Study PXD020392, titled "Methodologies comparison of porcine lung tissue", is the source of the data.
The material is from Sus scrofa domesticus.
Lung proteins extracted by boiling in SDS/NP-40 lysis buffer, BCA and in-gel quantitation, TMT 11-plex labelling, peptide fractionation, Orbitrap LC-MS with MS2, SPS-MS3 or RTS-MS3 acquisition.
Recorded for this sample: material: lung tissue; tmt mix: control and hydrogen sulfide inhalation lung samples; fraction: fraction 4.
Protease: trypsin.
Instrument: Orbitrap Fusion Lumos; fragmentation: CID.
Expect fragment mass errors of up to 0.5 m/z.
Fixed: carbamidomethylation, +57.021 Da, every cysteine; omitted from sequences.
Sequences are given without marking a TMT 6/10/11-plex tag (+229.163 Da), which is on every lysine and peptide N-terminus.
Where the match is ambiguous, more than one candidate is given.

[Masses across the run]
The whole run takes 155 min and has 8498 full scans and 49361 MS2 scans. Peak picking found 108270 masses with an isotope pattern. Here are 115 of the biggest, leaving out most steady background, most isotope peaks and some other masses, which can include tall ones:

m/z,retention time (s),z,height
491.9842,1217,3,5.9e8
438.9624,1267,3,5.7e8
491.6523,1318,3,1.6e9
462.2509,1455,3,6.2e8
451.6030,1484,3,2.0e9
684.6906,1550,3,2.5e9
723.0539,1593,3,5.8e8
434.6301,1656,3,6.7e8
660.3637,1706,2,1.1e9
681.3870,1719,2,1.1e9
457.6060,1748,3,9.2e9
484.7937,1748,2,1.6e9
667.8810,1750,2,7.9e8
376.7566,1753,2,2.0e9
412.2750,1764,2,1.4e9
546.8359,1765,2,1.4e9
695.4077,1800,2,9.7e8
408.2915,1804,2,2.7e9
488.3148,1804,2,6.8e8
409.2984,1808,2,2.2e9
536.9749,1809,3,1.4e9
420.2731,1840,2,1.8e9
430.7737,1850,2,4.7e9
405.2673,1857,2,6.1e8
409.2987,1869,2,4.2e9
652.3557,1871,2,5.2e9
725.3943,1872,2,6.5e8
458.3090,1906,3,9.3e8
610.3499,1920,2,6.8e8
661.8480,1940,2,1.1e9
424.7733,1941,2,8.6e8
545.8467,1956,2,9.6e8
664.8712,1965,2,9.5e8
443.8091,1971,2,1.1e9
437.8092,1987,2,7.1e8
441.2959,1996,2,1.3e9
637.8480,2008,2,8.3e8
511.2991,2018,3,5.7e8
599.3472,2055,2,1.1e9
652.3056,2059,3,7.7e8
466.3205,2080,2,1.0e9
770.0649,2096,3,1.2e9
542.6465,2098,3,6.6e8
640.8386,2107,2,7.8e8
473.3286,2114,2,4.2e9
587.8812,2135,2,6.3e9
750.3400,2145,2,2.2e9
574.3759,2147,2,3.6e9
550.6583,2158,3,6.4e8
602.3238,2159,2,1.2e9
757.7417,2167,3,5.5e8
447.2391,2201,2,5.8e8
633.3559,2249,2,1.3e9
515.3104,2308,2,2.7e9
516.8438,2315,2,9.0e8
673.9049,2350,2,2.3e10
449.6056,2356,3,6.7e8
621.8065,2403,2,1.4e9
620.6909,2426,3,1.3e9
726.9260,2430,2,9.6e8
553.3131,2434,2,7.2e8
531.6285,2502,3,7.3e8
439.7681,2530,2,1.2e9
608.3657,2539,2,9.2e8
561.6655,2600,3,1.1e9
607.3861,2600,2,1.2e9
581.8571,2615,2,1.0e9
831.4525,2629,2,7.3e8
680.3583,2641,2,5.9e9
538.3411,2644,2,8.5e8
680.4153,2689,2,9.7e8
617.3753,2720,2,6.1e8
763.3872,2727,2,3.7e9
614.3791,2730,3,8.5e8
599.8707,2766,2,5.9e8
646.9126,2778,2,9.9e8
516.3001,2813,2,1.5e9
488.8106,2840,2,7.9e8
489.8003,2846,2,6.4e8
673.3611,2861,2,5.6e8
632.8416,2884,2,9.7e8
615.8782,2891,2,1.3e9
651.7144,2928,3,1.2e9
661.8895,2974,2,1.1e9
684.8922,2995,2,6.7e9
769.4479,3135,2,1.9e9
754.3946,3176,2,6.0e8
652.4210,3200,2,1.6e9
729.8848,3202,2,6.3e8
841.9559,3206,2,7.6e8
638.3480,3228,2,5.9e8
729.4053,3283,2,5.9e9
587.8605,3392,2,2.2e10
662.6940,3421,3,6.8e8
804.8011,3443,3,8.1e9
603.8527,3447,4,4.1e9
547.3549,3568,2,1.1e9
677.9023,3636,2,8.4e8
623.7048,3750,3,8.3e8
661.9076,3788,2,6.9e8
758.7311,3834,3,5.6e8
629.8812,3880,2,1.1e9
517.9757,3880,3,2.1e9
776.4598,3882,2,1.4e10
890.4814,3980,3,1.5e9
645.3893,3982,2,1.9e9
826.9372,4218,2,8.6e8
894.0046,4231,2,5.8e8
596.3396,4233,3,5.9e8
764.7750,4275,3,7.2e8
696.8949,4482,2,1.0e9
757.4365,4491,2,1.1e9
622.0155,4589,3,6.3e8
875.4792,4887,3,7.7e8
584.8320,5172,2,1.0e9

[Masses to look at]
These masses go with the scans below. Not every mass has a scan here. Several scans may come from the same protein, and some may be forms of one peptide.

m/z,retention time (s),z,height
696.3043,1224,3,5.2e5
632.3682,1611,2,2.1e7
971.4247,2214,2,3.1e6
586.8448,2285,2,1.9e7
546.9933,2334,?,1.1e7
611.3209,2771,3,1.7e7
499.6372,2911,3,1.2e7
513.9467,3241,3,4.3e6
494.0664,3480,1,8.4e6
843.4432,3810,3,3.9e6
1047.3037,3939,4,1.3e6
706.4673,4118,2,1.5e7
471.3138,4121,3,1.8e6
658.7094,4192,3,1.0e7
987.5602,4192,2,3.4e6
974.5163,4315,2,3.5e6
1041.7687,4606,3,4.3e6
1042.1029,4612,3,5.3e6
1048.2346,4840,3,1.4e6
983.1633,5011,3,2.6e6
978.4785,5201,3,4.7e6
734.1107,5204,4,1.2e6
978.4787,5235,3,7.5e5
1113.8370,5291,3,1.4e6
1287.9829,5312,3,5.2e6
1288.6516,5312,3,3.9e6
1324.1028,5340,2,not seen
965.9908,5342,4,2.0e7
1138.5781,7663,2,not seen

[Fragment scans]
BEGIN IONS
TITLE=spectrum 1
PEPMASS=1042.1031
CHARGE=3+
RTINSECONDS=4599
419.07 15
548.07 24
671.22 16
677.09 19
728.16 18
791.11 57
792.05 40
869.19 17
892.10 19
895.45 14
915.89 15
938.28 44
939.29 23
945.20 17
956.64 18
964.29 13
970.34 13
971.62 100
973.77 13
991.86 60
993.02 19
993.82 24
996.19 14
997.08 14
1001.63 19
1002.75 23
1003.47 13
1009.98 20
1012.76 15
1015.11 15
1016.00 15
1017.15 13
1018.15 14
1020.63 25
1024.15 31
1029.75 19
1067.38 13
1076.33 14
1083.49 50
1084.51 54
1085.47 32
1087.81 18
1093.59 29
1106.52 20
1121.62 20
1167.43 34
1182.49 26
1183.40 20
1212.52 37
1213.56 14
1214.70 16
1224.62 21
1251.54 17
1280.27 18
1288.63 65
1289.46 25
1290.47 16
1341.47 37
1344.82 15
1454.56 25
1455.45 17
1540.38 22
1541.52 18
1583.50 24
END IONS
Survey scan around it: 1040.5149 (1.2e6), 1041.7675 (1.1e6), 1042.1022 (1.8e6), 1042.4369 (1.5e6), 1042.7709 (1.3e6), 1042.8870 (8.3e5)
Fragment assignments: 419.07 y3 +DER; 548.07 y4 +E; 677.09 y5 +E; 791.11 y6 +N; 938.28 y7 +F; 1067.38 y8 +E; 1182.49 y9 +D; 1540.38 y12 +DNE; 892.10 y14^2 +LE; 956.64 y15^2 +E; 869.19 b5; 970.34 b6 +T; 1083.49 b7 +L; 1212.52 b8 +E; 1341.47 b9 +E; 1454.56 b10 +L; 1583.50 b11 +E; 971.62 b14^2 +DNE; 1093.59 b16^2 +DE; 1167.43 b17^2 +F; 1288.63 b19^2 +NE; 1084.51 b16-H2O^2; 939.29 y7 M+1; 1183.40 y9 M+1; 1213.56 b8 M+1; 1455.45 b10 M+1; 1541.52 y12 M+1
Suggested sequence: TYEDMTLEELEDNEDEFNEEDER via the M+1 peak
Reliability: very high
Other candidates: none in contention
Protein: Phosducin-like protein 3 (PDCL3, A0A4X1W2U7)

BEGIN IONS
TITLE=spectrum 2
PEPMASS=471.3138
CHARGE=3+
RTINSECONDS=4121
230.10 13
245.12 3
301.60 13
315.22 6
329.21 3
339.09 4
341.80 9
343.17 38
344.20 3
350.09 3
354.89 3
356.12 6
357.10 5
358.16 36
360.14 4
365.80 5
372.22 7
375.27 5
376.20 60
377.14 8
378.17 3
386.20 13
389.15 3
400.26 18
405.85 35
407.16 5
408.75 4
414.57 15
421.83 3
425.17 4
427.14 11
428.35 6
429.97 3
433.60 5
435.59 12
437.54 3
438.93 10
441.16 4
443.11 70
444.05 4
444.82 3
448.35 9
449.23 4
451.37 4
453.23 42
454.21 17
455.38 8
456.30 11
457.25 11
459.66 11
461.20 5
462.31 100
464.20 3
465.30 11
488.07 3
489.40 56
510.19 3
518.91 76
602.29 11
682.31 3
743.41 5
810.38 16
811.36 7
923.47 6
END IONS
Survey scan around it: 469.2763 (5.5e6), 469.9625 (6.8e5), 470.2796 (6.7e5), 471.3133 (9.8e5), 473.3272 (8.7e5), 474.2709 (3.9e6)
Fragment assignments: 376.20 y1 +K; 489.40 y2 +I; 245.12 y2^2; 602.29 y3 +L; 301.60 y3^2; 365.80 y4^2 +Q; 343.17 b1 +L; 456.30 b2 +L; 682.31 b4 +PE; 341.80 b4^2; 810.38 b5 +Q; 405.85 b5^2; 923.47 b6 +L; 462.31 b6^2; 518.91 b7^2 +I; 358.16 y1-H2O; 453.23 b6-H2O^2; 315.22 a1; 465.30 precursor-H2O^3; 377.14 y1 M+1; 811.36 b5 M+1
Suggested sequence: LLPEQLIK
Reliability: high
Other candidates: LLPEQIIK (very low)
Protein: Nuclear pore complex protein Nup205 (NUP205, A0A0B8RZB4)

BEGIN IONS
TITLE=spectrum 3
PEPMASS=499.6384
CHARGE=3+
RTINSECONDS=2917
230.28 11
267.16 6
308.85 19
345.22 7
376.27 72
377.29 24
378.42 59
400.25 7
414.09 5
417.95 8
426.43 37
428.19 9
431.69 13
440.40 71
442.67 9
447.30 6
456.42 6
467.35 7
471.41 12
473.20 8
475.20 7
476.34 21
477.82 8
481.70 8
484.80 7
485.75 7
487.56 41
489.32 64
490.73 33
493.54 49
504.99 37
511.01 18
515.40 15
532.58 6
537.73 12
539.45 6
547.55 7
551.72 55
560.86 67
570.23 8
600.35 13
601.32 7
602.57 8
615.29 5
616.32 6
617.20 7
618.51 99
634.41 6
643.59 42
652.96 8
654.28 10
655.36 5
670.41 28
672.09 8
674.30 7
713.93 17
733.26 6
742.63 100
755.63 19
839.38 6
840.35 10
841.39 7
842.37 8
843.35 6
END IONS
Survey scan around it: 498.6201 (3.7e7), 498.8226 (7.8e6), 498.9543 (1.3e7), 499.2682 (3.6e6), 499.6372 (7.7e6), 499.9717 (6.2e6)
Fragment assignments: 376.27 y1 +K; 489.32 y2 +L; 618.51 y3 +E; 755.63 y4 +H; 378.42 y4^2; 428.19 y5^2 +V; 515.40 b2 +WV; 643.59 b3 +Q; 742.63 b4 +V; 440.40 b5^2 +H; 504.99 b6^2 +E; 471.41 y2-H2O; 487.56 a2; 377.29 y1 M+1
Suggested sequence: WVQVHELK
Reliability: very high
Other candidates: none in contention
Protein: Actin related protein 2/3 complex subunit 1B (A0A8D1JF65)

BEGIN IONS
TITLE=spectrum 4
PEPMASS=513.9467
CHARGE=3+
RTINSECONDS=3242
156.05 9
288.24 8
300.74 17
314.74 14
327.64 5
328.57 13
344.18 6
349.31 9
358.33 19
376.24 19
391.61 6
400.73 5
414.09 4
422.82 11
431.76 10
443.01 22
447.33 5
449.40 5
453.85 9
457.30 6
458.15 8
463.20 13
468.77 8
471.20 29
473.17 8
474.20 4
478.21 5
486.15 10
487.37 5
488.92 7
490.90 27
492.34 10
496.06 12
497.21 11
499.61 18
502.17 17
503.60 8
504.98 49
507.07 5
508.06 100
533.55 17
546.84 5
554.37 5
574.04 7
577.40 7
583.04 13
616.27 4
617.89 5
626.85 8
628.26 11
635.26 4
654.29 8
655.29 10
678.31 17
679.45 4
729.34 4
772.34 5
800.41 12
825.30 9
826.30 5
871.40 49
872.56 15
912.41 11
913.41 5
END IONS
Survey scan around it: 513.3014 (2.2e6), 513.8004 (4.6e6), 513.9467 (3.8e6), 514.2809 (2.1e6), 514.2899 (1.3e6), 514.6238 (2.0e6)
Fragment assignments: 288.24 y2 +LR; 678.31 y5 +YQV; 825.30 y6 +F; 912.41 y7 +S; 344.18 b1 +N; 628.26 b3 +FH; 314.74 b3^2; 358.33 b4^2 +S; 431.76 b5^2 +F; 577.40 b7^2 +YQ; 626.85 b8^2 +V; 473.17 b2-H2O; 422.82 b5-H2O^2; 463.20 a2; 508.06 precursor-H2O^3; 679.45 y5 M+1; 826.30 y6 M+1; 913.41 y7 M+1
Suggested sequence: NFHSFYQVLR
Reliability: very high
Other candidates: none in contention
Protein: a variant or close relative of Unconventional myosin-Ic isoform X2 (A0A480T7A3)

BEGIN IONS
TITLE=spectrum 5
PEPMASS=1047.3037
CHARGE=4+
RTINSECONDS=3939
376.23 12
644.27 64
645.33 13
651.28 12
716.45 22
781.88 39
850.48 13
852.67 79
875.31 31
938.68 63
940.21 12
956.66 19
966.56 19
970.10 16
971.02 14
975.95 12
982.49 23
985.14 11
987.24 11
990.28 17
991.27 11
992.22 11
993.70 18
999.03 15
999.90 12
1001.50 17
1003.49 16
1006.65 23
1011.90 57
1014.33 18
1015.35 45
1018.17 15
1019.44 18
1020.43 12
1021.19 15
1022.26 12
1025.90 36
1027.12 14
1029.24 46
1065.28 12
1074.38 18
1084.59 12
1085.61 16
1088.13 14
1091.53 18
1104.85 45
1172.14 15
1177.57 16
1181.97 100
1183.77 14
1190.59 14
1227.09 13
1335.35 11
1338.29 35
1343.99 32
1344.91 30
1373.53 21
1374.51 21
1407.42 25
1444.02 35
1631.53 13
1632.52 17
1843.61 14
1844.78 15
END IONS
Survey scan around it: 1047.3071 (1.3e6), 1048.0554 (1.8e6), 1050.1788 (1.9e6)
Fragment assignments: 875.31 y7; 990.28 y8 +D; 1091.53 y9 +T; 1373.53 y12 +PNA; 1631.53 y14 +EE; 1843.61 y16 +PD; 1444.02 y23^2; 1181.97 y27^3; 644.27 b4; 651.28 b8^2; 1172.14 b15^2; 781.88 b15^3; 852.67 b17^3 +PD; 1407.42 b19^2 +EE; 938.68 b19^3; 1104.85 b24^3; 1338.29 b30^3; 1074.38 y9-NH3 or b13^2; 645.33 b4 M+1; 991.27 y8 M+1; 1374.51 y12 M+1; 1844.78 y16 M+1
Suggested sequence: EGLN[+0.9840]SVIKPTQYKPVPDEEPNATDVEETLER
Reliability: moderate
Other candidates: none in contention
Protein: Nuclear cap-binding protein subunit 1 (NCBP1, A0A4X1UCA5), if the peptide is right

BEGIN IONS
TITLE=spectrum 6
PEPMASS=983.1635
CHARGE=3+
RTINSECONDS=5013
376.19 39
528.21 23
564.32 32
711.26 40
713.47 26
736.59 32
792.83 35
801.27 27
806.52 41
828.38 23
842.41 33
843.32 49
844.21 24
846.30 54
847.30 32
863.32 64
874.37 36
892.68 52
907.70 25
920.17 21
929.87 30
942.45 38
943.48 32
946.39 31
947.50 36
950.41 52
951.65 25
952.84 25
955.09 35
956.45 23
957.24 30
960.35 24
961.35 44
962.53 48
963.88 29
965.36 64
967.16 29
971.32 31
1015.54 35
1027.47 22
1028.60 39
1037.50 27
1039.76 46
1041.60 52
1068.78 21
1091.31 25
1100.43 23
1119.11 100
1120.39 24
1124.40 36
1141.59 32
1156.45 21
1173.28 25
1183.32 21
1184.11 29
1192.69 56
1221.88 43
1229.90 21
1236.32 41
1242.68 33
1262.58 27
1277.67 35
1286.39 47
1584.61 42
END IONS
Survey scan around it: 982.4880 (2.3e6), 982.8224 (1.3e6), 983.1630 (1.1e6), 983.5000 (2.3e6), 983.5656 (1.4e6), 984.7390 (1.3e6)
Fragment assignments: 376.19 y1 +K; 564.32 y3 +ST; 711.26 y4 +F; 874.37 y5 +Y; 1262.58 y9; 960.35 y15^2; 713.47 b5; 842.41 b6 +E; 1156.45 b9 +ADQ; 736.59 b12^2 +DEA; 1584.61 b13 +L; 792.83 b13^2; 843.32 b14^2 +T; 1037.50 b18^2; 1119.11 b19^2 +Y; 1192.69 b20^2 +F; 1236.32 b21^2 +S; 1286.39 b22^2 +T; 1100.43 y7-H2O; 963.88 b17-H2O^2; 1183.32 b20-H2O^2; 1277.67 b22-H2O^2; 1028.60 b8 or b18-H2O^2
Suggested sequence: LSGLLEADQDEALTGSDEYFSTK
Reliability: high
Other candidates: none in contention
Protein: Trafficking protein particle complex subunit 10 (TRAPPC10, A0A8D1JD61)

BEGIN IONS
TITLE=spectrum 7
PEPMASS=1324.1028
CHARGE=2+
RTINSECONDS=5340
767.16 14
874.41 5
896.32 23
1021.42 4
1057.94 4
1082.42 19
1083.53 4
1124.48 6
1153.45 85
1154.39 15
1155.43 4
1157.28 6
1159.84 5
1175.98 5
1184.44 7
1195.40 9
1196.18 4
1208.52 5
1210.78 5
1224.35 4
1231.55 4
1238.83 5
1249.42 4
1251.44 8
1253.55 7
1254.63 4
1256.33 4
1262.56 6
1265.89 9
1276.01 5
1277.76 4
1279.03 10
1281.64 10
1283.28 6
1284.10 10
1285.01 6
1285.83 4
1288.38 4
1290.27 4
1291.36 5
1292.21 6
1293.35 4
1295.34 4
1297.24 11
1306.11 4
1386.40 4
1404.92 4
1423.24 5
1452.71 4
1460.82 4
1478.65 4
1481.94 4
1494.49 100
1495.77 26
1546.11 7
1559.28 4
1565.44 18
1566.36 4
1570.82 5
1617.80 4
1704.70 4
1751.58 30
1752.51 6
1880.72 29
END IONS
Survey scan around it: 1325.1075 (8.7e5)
Fragment assignments: 767.16 y6; 896.32 y7 +E; 1082.42 y8 +W; 1153.45 y9 +A; 1452.71 y12 +EGI; 1124.48 b7; 1195.40 b8 +A; 1494.49 b11 +EGI; 1565.44 b12 +A; 1751.58 b13 +W; 1880.72 b14 +E; 1249.42 y10-NH3; 1083.53 y8 M+1; 1154.39 y9 M+1; 1566.36 b12 M+1; 1752.51 b13 M+1
Suggested sequence: SEQEEYEAEGIAWEPVQYFN
Reliability: high
Other candidates: none in contention
Protein: Unconventional myosin-Ic isoform X2 (A0A480T7A3)

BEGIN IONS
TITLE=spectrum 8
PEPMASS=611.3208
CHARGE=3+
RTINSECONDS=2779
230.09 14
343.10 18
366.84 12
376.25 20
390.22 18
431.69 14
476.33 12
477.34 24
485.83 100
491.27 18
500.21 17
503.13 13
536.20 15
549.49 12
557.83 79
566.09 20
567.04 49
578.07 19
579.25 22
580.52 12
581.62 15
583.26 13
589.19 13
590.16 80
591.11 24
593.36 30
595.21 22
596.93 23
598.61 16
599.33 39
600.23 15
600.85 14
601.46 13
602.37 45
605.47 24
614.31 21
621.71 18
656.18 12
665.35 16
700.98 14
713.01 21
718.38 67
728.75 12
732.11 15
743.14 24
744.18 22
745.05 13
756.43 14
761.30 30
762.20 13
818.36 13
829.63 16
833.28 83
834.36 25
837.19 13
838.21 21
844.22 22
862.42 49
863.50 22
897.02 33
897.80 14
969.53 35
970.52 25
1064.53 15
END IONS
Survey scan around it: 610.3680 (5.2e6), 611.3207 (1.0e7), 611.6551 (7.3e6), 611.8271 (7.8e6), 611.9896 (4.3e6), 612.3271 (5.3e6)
Fragment assignments: 390.22 y3 +SQR; 503.13 y4 +I; 590.16 y5 +S; 718.38 y6 +Q; 833.28 y7 +D; 485.83 y8^2 +H; 536.20 y9^2 +T; 343.10 b1 +L; 614.31 b4 +VGD; 761.30 b5 +F; 862.42 b6 +T; 500.21 b7^2 +H; 557.83 b8^2 +D; 621.71 b9^2 +Q; 665.35 b10^2 +S; 829.63 b13^2 +ISQ; 605.47 precursor-H2O^3; 591.11 y5 M+1; 762.20 b5 M+1; 834.36 y7 M+1; 863.50 b6 M+1
Suggested sequence: LVGDFTHDQSISQR
Reliability: very high
Other candidates: none in contention
Protein: Nuclear pore complex protein Nup205 (NUP205, A0A0B8RZB4)

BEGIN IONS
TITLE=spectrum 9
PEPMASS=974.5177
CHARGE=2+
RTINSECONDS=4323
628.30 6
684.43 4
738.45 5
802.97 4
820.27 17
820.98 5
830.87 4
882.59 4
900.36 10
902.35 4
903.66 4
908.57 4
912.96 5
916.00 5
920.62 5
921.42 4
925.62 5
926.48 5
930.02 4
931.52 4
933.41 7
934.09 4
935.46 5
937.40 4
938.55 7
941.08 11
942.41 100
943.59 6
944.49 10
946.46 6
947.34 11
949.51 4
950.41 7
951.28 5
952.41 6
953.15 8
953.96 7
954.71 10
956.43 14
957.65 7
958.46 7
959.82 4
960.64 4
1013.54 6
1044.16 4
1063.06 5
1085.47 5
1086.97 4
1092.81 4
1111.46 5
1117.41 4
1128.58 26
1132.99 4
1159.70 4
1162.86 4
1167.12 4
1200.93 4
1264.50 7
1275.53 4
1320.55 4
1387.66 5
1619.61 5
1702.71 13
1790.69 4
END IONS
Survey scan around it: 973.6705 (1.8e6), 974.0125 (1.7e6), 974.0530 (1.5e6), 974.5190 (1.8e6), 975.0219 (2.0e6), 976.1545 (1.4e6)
Fragment assignments: 820.27 y7; 935.46 y8 +D; 1264.50 y11 +SEL; 1619.61 y14 +QNL; 684.43 b4; 900.36 b6 +SE; 1013.54 b7 +L; 1128.58 b8 +D; 1275.53 b9 +F; 1702.71 b13; 1111.46 b8-NH3
Suggested sequence: VQNLSELDFQLADAR
Reliability: very high
Other candidates: none in contention
Protein: Trafficking protein particle complex subunit 10 (TRAPPC10, A0A8D1JD61)

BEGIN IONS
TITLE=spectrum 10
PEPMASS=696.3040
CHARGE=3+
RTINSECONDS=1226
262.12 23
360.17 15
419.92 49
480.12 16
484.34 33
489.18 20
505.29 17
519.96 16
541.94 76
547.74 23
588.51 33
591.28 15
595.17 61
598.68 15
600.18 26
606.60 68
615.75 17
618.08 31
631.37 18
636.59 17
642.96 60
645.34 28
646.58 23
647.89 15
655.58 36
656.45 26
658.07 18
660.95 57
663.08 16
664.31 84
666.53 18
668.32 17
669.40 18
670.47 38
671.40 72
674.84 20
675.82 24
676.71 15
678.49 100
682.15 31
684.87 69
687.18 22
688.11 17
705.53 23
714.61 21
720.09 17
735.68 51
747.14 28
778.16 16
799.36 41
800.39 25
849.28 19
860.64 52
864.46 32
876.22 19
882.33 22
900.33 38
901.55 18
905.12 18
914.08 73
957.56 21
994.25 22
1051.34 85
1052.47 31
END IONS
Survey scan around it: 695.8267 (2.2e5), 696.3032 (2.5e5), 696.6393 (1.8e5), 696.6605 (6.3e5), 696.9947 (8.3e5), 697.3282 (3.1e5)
Fragment assignments: 360.17 y3 +GQR; 489.18 y4 +E; 618.08 y5 +E; 747.14 y6 +E; 876.22 y7 +E; 480.12 b2 +IH; 595.17 b3 +D; 419.92 b5^2 +QD; 484.34 b6^2 +E; 541.94 b7^2 +D; 606.60 b8^2 +E; 670.47 b9^2 +E; 735.68 b10^2 +E; 864.46 b12^2 +EE; 600.18 y5-H2O
Suggested sequence: IHDQDEDEEEEEGQR
Reliability: very high
Other candidates: none in contention
Protein: NSFL1 cofactor p47 (NSFL1C, A0A4X1SK81)

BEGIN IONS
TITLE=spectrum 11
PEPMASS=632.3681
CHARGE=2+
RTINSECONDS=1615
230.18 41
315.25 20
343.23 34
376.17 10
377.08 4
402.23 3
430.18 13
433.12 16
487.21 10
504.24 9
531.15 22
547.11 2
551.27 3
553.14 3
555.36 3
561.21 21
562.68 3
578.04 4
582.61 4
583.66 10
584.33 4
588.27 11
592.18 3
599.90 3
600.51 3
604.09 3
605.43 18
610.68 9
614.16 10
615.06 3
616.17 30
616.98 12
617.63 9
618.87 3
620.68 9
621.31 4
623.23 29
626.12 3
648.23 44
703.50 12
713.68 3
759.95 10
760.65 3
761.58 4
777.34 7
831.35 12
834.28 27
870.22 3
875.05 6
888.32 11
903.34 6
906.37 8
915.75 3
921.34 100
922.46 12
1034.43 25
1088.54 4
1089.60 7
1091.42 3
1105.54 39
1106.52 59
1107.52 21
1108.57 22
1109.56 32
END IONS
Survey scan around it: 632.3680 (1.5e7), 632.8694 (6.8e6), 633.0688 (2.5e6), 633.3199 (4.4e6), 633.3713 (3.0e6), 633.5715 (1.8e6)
Fragment assignments: 376.17 y1 +K; 433.12 y2 +G; 504.24 y3 +A; 561.21 y4 +G; 648.23 y5 +S; 777.34 y6 +E; 834.28 y7 +G; 921.34 y8 +S; 343.23 b1 +I; 430.18 b2 +S; 487.21 b3 +G; 616.17 b4 +E; 831.35 b7 +SGA; 888.32 b8 +G; 903.34 y8-H2O; 315.25 a1; 402.23 a2; 588.27 a4; 623.23 precursor-H2O^2; 616.98 b4 M+1; 922.46 y8 M+1
Suggested sequence: ISGESGAGK
Reliability: very high
Other candidates: none in contention
Protein: Unconventional myosin-Ic isoform X2 (A0A480T7A3)

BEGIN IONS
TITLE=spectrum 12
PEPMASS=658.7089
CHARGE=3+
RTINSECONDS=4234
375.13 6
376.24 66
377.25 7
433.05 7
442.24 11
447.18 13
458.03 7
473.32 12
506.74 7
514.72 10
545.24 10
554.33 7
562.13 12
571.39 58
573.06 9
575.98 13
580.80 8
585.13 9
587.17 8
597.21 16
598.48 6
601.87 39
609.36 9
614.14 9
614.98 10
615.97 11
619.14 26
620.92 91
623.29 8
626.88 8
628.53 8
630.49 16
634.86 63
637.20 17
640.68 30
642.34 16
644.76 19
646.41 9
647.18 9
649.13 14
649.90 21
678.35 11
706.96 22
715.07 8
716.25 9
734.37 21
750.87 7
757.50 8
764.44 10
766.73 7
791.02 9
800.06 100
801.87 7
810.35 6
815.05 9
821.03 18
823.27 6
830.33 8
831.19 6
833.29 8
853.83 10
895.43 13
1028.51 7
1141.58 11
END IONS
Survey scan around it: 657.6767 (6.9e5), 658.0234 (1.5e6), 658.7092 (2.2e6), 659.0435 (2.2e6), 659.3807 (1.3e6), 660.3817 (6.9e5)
Fragment assignments: 376.24 y1 +K; 447.18 y2 +A; 619.14 y4 +GN[+0.9840]; 734.37 y5 +D; 833.29 y6 +V; 766.73 y13^2; 442.24 b2 +LV; 642.34 b4 +SI; 1028.51 b8; 514.72 b8^2; 1141.58 b9 +I; 571.39 b9^2; 620.92 b10^2 +V; 678.35 b11^2 +D; 706.96 b12^2 +G; 764.44 b13^2 +N[+0.9840]; 800.06 b14^2 +A; 545.24 y3-NH3; 716.25 y5-H2O; 791.02 b14-H2O^2; 562.13 y3 or b9-H2O^2; 377.25 y1 M+1
Suggested sequence: LVSIGAEEIVDGN[+0.9840]AK
Reliability: very high
Other candidates: none in contention
Protein: a variant or close relative of Alpha-actinin-4 isoform 1 (A0A481CHK3)

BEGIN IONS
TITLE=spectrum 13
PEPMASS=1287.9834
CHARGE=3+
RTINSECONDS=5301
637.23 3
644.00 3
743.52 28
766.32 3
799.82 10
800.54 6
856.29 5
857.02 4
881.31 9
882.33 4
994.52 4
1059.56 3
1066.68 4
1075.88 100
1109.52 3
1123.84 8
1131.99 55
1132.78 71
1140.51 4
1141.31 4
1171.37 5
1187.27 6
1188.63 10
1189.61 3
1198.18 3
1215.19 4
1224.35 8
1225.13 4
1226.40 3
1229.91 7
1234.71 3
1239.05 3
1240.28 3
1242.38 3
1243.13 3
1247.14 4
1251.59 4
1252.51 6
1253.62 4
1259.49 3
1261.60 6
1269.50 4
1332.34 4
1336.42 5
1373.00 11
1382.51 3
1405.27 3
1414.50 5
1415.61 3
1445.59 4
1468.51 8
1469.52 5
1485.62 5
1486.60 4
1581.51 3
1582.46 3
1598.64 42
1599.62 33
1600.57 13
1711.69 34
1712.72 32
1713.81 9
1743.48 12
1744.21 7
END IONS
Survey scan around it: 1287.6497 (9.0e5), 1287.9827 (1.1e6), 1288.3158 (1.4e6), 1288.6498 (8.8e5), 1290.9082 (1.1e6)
Fragment assignments: 637.23 y3 +NFK; 766.32 y4 +E; 881.31 y5 +D; 994.52 y6 +I; 1252.51 y8 +EE; 1468.51 y10 +SE; 1075.88 y16^2; 1131.99 y17^2 +L; 1188.63 y18^2 +I; 1414.50 b11; 1485.62 b12 +A; 743.52 b12^2; 1598.64 b13 +I; 799.82 b13^2; 1711.69 b14 +L; 1140.51 b19^2; 1269.50 b10-NH3; 1743.48 b29^2 or y28-H2O^2; 882.33 y5 M+1; 1253.62 y8 M+1; 1415.61 b11 M+1; 1469.52 y10 M+1; 1486.60 b12 M+1; 1599.62 b13 M+1; 1712.72 b14 M+1
Suggested sequence: AGTQELDDQVQAILPDEQVLSEEEIDENFK via the M+1 peak
Reliability: high
Other candidates: none in contention
Protein: Calpain-1 catalytic subunit (CAPN1, P35750)

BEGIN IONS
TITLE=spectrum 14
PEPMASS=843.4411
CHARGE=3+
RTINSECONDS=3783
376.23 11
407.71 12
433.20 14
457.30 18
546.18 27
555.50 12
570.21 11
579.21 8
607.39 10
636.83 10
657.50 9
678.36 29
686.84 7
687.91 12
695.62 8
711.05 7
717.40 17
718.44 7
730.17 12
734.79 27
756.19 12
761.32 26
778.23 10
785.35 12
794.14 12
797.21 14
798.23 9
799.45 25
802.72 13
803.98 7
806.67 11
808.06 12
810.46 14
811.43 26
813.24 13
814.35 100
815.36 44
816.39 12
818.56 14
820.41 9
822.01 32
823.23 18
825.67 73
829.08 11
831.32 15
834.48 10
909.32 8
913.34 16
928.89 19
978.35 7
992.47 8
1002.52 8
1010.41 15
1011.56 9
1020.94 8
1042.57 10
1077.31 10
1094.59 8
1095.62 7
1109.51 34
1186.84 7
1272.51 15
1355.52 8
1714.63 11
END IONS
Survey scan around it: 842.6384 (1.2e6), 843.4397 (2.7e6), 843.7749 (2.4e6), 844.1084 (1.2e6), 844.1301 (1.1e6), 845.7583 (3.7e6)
Fragment assignments: 376.23 y1 +K; 433.20 y2 +G; 570.21 y3 +H; 717.40 y4 +F; 814.35 y5 +P; 407.71 y5^2; 913.34 y6 +V; 457.30 y6^2; 810.46 y12^2; 579.21 y13^3 +D; 978.35 y15^2 +YG; 695.62 y16^3 +E; 909.32 b6; 1010.41 b7 +T; 1109.51 b8 +V; 1272.51 b9 +Y; 636.83 b9^2; 1714.63 b13; 1077.31 b17^2; 992.47 b7-H2O; 1355.52 b10-H2O; 678.36 b10-H2O^2; 734.79 b11-H2O^2; 799.45 b12-H2O^2; 1042.57 y7 or y16^2; 718.44 y4 M+1; 815.36 y5 M+1; 1011.56 b7 M+1
Suggested sequence: TNEYGDTVYTIEVPFHGK
Reliability: very high
Other candidates: none in contention
Protein: StAR related lipid transfer domain containing 3 (STARD3, A0A8D1AIV5)

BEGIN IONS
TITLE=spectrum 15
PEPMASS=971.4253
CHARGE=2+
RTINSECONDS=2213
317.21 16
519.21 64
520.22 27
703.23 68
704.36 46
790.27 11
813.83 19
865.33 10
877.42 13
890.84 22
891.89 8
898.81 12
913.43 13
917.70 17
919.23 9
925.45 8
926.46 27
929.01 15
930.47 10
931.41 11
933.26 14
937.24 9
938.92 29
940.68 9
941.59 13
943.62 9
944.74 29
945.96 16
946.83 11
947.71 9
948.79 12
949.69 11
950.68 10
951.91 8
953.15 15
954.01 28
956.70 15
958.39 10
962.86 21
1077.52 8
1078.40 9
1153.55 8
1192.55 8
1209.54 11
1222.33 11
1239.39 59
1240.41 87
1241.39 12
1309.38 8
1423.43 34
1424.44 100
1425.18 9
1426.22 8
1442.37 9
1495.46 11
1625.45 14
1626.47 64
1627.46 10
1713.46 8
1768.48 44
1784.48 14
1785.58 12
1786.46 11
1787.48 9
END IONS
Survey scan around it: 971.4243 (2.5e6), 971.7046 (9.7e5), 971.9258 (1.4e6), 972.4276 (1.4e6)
Fragment assignments: 519.21 y5; 865.33 y8 +CAD; 1239.39 y11 +SWT; 1625.45 y15; 317.21 b1 +S; 703.23 b5; 790.27 b6 +S; 1077.52 b8 +WT; 1423.43 b11 +CAD; 1222.33 y11-NH3; 1424.44 y13-NH3; 958.39 b7-H2O; 520.22 y5 M+1
Suggested sequence: SPSSDSWTCADASADR
Reliability: high
Other candidates: none in contention
Protein: ADP-ribosylation factor GTPase-activating protein 1 (A0A8D1QG45)

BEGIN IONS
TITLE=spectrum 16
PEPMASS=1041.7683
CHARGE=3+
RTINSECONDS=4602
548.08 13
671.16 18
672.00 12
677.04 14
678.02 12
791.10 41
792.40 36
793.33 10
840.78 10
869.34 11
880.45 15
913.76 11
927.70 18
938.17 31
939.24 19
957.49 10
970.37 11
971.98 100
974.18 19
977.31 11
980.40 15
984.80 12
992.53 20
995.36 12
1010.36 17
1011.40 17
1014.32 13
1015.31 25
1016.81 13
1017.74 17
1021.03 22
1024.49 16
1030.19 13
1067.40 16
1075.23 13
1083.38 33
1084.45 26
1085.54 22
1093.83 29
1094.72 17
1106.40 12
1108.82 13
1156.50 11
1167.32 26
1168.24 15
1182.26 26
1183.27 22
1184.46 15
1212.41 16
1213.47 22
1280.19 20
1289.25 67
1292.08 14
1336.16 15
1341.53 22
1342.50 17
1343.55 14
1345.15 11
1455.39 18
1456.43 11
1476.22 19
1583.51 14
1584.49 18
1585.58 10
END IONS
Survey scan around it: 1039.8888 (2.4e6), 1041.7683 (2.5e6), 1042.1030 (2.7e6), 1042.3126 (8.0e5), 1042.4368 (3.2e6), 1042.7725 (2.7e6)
Fragment assignments: 548.08 y4; 677.04 y5 +E; 791.10 y6 +N; 938.17 y7 +F; 1067.40 y8 +E; 1182.26 y9 +D; 1021.03 y16^2; 869.34 b5; 970.37 b6 +T; 1083.38 b7 +L; 1212.41 b8 +E; 1341.53 b9 +E; 1583.51 b11 +LE; 792.40 b11^2; 1093.83 b16^2; 1167.32 b17^2 +F; 840.78 b12-H2O^2; 939.24 y7 M+1; 1084.45 b7 M+1; 1183.27 y9 M+1; 1342.50 b9 M+1
Suggested sequence: TYEDMTLEELEDNEDEFNEEDER
Reliability: very high
Other candidates: none in contention
Protein: Phosducin-like protein 3 (PDCL3, A0A4X1W2U7)

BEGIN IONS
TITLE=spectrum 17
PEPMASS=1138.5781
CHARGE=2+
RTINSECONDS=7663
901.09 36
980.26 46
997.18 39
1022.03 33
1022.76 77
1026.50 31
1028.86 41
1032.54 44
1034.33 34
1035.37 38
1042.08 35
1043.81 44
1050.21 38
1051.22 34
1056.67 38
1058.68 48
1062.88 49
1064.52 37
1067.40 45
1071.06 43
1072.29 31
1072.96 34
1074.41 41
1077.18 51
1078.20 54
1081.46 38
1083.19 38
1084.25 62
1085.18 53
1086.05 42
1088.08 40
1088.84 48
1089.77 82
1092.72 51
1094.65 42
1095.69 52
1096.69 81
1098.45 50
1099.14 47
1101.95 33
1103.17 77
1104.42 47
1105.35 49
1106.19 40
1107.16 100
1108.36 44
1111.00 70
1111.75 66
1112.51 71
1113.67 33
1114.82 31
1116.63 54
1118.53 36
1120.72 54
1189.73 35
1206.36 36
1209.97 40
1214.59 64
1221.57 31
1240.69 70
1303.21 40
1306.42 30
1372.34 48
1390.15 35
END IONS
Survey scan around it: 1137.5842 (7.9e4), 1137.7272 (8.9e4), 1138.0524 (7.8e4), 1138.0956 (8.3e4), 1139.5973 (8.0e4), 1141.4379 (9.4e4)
Fragment assignments: none made
Suggested sequence: none found

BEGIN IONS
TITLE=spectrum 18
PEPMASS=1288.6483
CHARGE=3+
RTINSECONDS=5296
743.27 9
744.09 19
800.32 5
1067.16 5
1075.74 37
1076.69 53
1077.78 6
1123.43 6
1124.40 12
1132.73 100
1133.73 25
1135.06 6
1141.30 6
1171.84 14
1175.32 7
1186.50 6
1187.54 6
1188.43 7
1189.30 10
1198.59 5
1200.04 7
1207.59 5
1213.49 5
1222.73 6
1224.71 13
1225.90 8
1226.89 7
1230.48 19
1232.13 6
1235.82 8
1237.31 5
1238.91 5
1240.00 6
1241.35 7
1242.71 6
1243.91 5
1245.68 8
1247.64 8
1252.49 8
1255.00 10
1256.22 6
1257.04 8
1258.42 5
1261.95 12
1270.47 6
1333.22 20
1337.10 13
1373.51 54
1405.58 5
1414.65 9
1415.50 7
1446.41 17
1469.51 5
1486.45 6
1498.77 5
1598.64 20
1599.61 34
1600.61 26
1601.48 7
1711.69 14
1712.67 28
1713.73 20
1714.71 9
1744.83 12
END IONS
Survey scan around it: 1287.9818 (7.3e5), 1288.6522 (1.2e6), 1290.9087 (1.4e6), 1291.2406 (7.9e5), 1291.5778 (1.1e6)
Fragment assignments: 1124.40 y7; 1469.51 y10 +SEE; 1075.74 y16^2; 1132.73 y17^2 +L; 1189.30 y18^2 +I; 1224.71 y19^2 +A; 1414.65 b11; 743.27 b12^2 +A; 1598.64 b13 +I; 1711.69 b14 +L; 1415.50 b11 M+1
Suggested sequence: AGTQELDDQVQAILPDEQVLSEEEIDEN[+0.9840]FK via the M+2 peak
Reliability: very low
Other candidates: AGTQELDDQVQAILPDEQVLSEEEIDENFK via the M+3 peak (very low); AGTQELDDQVQAILPDEQ[+0.9840]VLSEEEIDENFK via the M+2 peak (very low)
Protein: Calpain-1 catalytic subunit (CAPN1, P35750), if the peptide is right

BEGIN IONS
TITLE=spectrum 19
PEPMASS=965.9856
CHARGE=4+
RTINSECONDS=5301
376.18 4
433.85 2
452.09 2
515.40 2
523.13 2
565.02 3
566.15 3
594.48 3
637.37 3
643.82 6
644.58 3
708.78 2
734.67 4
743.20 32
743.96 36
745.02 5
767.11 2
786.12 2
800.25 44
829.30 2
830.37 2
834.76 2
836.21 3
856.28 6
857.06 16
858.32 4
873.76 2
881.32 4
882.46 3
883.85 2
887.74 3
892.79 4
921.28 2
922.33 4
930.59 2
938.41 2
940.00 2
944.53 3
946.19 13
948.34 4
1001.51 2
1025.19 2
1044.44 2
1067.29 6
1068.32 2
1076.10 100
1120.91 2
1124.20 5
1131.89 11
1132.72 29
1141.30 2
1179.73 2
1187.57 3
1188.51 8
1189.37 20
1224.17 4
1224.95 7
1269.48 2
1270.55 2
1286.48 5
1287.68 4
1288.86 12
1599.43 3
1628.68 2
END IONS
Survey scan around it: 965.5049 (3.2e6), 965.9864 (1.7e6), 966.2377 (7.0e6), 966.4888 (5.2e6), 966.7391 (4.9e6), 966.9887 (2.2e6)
Fragment assignments: 376.18 y1 +K; 637.37 y3 +NF; 881.32 y5 +DE; 1224.17 y19^2; 829.30 b6; 944.53 b7 +D; 1187.57 b9 +DQ; 1286.48 b10 +V; 743.20 b12^2 +QA; 800.25 b13^2 +I; 1131.89 y17^2 or b19-H2O^2; 1188.51 y18^2 or b20-H2O^2; 882.46 y5 M+1
Suggested sequence: AGTQELDDQVQAILPDEQVLSEEEIDENFK
Reliability: high
Other candidates: none in contention
Protein: Calpain-1 catalytic subunit (CAPN1, P35750)

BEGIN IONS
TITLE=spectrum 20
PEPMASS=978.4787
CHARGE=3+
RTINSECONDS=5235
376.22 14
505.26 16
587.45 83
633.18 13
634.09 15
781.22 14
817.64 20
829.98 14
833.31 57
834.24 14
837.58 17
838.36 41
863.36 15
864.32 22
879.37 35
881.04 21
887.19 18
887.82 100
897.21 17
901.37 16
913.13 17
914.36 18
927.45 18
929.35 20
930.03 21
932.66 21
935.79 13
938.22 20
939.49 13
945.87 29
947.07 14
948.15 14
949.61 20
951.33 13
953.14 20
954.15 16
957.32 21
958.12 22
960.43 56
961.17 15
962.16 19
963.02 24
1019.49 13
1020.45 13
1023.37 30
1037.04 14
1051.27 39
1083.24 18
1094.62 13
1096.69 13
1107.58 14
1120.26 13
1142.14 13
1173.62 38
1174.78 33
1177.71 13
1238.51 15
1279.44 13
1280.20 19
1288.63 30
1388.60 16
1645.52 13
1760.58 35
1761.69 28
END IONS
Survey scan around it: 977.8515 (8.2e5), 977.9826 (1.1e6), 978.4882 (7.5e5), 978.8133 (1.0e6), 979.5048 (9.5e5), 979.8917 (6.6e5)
Fragment assignments: 376.22 y1 +K; 633.18 y3 +QE; 833.31 y5 +SL; 1019.49 y6 +W; 1173.62 y8 +PG; 587.45 y8^2; 1288.63 y9 +D; 634.09 b3 +FQE; 781.22 b4 +F; 1023.37 b6 +LE; 1238.51 b8 +SQ; 1645.52 b11 +EDY; 1760.58 b12 +D; 881.04 b12^2; 929.35 b13^2 +P; 958.12 b14^2 +G; 1051.27 b15^2 +W; 1094.62 b16^2 +S; 505.26 y2 or b2; 1279.44 b19^2 or y19^2; 834.24 y5 M+1; 1174.78 y8 M+1; 1761.69 b12 M+1
Suggested sequence: FQEFLESQEDYDPGWSLQEK
Reliability: very high
Other candidates: none in contention
Protein: ADP-ribosylation factor GTPase-activating protein 1 (A0A8D1QG45)

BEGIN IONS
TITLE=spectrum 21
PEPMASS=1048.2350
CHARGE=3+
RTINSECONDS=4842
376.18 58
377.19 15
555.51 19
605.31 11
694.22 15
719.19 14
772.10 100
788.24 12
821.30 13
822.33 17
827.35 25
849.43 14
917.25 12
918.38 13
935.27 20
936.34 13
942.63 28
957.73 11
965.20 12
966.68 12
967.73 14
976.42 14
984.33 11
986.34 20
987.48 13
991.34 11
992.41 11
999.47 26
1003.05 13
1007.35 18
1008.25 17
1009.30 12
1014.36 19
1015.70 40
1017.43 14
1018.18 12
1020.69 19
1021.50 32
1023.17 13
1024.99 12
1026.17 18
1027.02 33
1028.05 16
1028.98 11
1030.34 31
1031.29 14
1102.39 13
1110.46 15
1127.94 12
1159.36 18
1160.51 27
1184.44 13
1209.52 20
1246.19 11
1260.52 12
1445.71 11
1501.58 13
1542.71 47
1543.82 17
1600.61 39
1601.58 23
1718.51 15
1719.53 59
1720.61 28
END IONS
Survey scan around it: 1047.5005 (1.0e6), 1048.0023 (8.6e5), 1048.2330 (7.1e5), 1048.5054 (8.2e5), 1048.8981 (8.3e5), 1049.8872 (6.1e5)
Fragment assignments: 376.18 y1 +K; 822.33 y5; 1007.35 y7 +GQ; 1445.71 y11; 1542.71 y12 +P; 772.10 y12^2; 821.30 y13^2 +V; 967.73 y15^2 +YE; 1017.43 y16^2 +V; 1110.46 b8; 1501.58 b11 +VYE; 1600.61 b12 +V; 849.43 b13^2 +P; 694.22 a4; 1209.52 b9 or b20^2; 377.19 y1 M+1; 1543.82 y12 M+1; 1601.58 b12 M+1
Suggested sequence: DM[+15.9949]ETIGFAVYEVPPELVGQPVHLK
Reliability: high
Other candidates: none in contention
Protein: Calpain-1 catalytic subunit (CAPN1, P35750)

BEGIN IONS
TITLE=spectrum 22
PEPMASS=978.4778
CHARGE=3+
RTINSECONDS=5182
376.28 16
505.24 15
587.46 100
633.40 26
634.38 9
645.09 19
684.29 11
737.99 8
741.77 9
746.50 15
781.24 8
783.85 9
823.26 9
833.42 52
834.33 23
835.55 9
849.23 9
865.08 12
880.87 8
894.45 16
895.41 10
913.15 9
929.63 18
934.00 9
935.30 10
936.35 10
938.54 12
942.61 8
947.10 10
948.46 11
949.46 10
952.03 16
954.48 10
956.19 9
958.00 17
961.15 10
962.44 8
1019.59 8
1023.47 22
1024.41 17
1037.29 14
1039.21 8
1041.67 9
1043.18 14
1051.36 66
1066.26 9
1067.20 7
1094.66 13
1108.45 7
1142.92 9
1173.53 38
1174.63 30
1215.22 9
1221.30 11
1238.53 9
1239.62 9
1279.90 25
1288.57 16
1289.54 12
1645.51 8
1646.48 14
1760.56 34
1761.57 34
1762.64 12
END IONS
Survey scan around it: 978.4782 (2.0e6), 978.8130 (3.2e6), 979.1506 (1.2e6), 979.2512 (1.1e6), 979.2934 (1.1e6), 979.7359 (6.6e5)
The same precursor as scan 20. Shared peaks include that scan's b16^2, y1, y3, y5, y6, y8, y8^2 and y9.
Fragment assignments: 376.28 y1 +K; 633.40 y3 +QE; 746.50 y4 +L; 833.42 y5 +S; 1019.59 y6 +W; 1173.53 y8 +PG; 587.46 y8^2; 1288.57 y9 +D; 645.09 y9^2; 783.85 y11^2 +DY; 956.19 y14^2 +SQE; 781.24 b4; 894.45 b5 +L; 1023.47 b6 +E; 1238.53 b8 +SQ; 741.77 b10^2 +ED; 1645.51 b11 +Y; 823.26 b11^2; 1760.56 b12 +D; 880.87 b12^2; 929.63 b13^2 +P; 958.00 b14^2 +G; 1051.36 b15^2 +W; 1094.66 b16^2 +S; 1279.90 b19^2 +LQE; 947.10 y14-H2O^2; 505.24 y2 or b2; 1215.22 y18^2 or b18^2; 834.33 y5 M+1; 895.41 b5 M+1; 1024.41 b6 M+1; 1174.63 y8 M+1; 1289.54 y9 M+1; 1761.57 b12 M+1
Suggested sequence: FQEFLESQEDYDPGWSLQEK
Reliability: very high
Other candidates: none in contention
Protein: ADP-ribosylation factor GTPase-activating protein 1 (A0A8D1QG45)

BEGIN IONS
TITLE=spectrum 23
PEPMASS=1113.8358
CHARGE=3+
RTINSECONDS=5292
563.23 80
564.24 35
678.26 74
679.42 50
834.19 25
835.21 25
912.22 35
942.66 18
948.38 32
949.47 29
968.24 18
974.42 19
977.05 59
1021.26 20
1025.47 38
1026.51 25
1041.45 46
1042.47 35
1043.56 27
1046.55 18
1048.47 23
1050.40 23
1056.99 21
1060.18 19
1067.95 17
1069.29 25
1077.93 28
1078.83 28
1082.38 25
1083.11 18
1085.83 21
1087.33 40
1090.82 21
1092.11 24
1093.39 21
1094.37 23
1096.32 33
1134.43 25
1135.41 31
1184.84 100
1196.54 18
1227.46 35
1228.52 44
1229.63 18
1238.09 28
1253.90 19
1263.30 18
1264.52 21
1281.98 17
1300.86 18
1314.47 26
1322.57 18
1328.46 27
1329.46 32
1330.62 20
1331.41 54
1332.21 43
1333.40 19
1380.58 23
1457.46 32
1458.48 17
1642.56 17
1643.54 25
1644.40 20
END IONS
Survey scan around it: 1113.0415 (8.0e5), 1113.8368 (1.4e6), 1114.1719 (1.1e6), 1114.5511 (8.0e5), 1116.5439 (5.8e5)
Fragment assignments: 563.23 y4; 678.26 y5 +D; 1135.41 y9; 1264.52 y10 +E; 1056.99 y19^2; 1041.45 b7; 1227.46 b8 +W; 1281.98 b21^2; 1331.41 b22^2 +V; 1322.57 b22-H2O^2; 942.66 y16^2 or b15-H2O^2; 1328.46 y23^2 or b9; 564.24 y4 M+1; 1042.47 b7 M+1
Suggested sequence: NPWGEVEWTGAWSDGSSEWN[+0.9840]GVDPYQR
Reliability: low
Other candidates: NPWGEVEWTGAWSDGSSEWNGVDPYQR via the M+1 peak (very low); N[+0.9840]PWGEVEWTGAWSDGSSEWNGVDPYQR (very low)
Protein: Calpain-1 catalytic subunit (CAPN1, P35750), if the peptide is right

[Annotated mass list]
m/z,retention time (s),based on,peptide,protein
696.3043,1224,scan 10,IHDQDEDEEEEEGQR,NSFL1C
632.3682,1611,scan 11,ISGESGAGK,Unconventional myosin-Ic isoform X2 (A0A480T7A3)
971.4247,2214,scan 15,SPSSDSWTCADASADR,ADP-ribosylation factor GTPase-activating protein 1 (A0A8D1QG45)
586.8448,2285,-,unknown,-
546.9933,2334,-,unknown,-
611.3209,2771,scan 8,LVGDFTHDQSISQR,NUP205
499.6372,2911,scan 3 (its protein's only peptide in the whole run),WVQVHELK,Actin related protein 2/3 complex subunit 1B (A0A8D1JF65) (rests on one peptide)
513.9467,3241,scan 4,NFHSFYQVLR,a variant or close relative of Unconventional myosin-Ic isoform X2 (A0A480T7A3)
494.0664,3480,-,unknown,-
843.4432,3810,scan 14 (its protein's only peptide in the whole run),TNEYGDTVYTIEVPFHGK,STARD3 (rests on one peptide)
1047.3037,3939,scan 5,EGLN[+0.9840]SVIKPTQYKPVPDEEPNATDVEETLER (uncertain),"NCBP1, if the peptide is right"
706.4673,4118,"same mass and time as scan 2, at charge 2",LLPEQLIK,NUP205
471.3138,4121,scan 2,LLPEQLIK,NUP205
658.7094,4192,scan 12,LVSIGAEEIVDGN[+0.9840]AK,a variant or close relative of Alpha-actinin-4 isoform 1 (A0A481CHK3)
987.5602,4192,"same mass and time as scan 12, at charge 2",LVSIGAEEIVDGN[+0.9840]AK,a variant or close relative of Alpha-actinin-4 isoform 1 (A0A481CHK3)
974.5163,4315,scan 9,VQNLSELDFQLADAR,TRAPPC10
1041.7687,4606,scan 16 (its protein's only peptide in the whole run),TYEDMTLEELEDNEDEFNEEDER,PDCL3 (rests on one peptide)
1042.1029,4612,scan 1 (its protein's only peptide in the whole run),TYEDMTLEELEDNEDEFNEEDER via the M+1 peak,PDCL3 (rests on one peptide)
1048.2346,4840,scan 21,DM[+15.9949]ETIGFAVYEVPPELVGQPVHLK,CAPN1
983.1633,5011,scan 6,LSGLLEADQDEALTGSDEYFSTK,TRAPPC10
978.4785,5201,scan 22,FQEFLESQEDYDPGWSLQEK,ADP-ribosylation factor GTPase-activating protein 1 (A0A8D1QG45)
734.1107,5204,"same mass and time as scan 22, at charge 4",FQEFLESQEDYDPGWSLQEK,ADP-ribosylation factor GTPase-activating protein 1 (A0A8D1QG45)
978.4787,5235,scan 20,FQEFLESQEDYDPGWSLQEK,ADP-ribosylation factor GTPase-activating protein 1 (A0A8D1QG45)
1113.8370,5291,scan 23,NPWGEVEWTGAWSDGSSEWN[+0.9840]GVDPYQR (uncertain),"CAPN1, if the peptide is right"
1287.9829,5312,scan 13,AGTQELDDQVQAILPDEQVLSEEEIDENFK via the M+1 peak,CAPN1
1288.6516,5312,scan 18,AGTQELDDQVQAILPDEQVLSEEEIDEN[+0.9840]FK via the M+2 peak (only a guess),"CAPN1, if the peptide is right"
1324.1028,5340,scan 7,SEQEEYEAEGIAWEPVQYFN,Unconventional myosin-Ic isoform X2 (A0A480T7A3)
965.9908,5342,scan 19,AGTQELDDQVQAILPDEQVLSEEEIDENFK,CAPN1
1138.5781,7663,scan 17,unknown,-

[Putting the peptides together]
- Scans 2 and 8: 2 peptides of Nuclear pore complex protein Nup205 (NUP205, A0A0B8RZB4). These scans cover residues 45-52 and 893-906 of its 1972 residues.
- Scans 4, 7 and 11: 3 peptides of Unconventional myosin-Ic isoform X2 (A0A480T7A3) or of its close relatives.
- Scans 6 and 9: 2 peptides of Trafficking protein particle complex subunit 10 (TRAPPC10, A0A8D1JD61). These scans cover residues 964-978 and 1089-1111 of its 1259 residues.
- Scans 13, 19 and 21: 2 peptides of Calpain-1 catalytic subunit (CAPN1, P35750). These scans cover residues 438-461 and 519-548 of its 714 residues. Scans 18 and 23 may belong here too.
- Scans 15, 20 and 22: 2 peptides of ADP-ribosylation factor GTPase-activating protein 1 (A0A8D1QG45). These scans cover residues 111-130 and 606-621 of its 679 residues.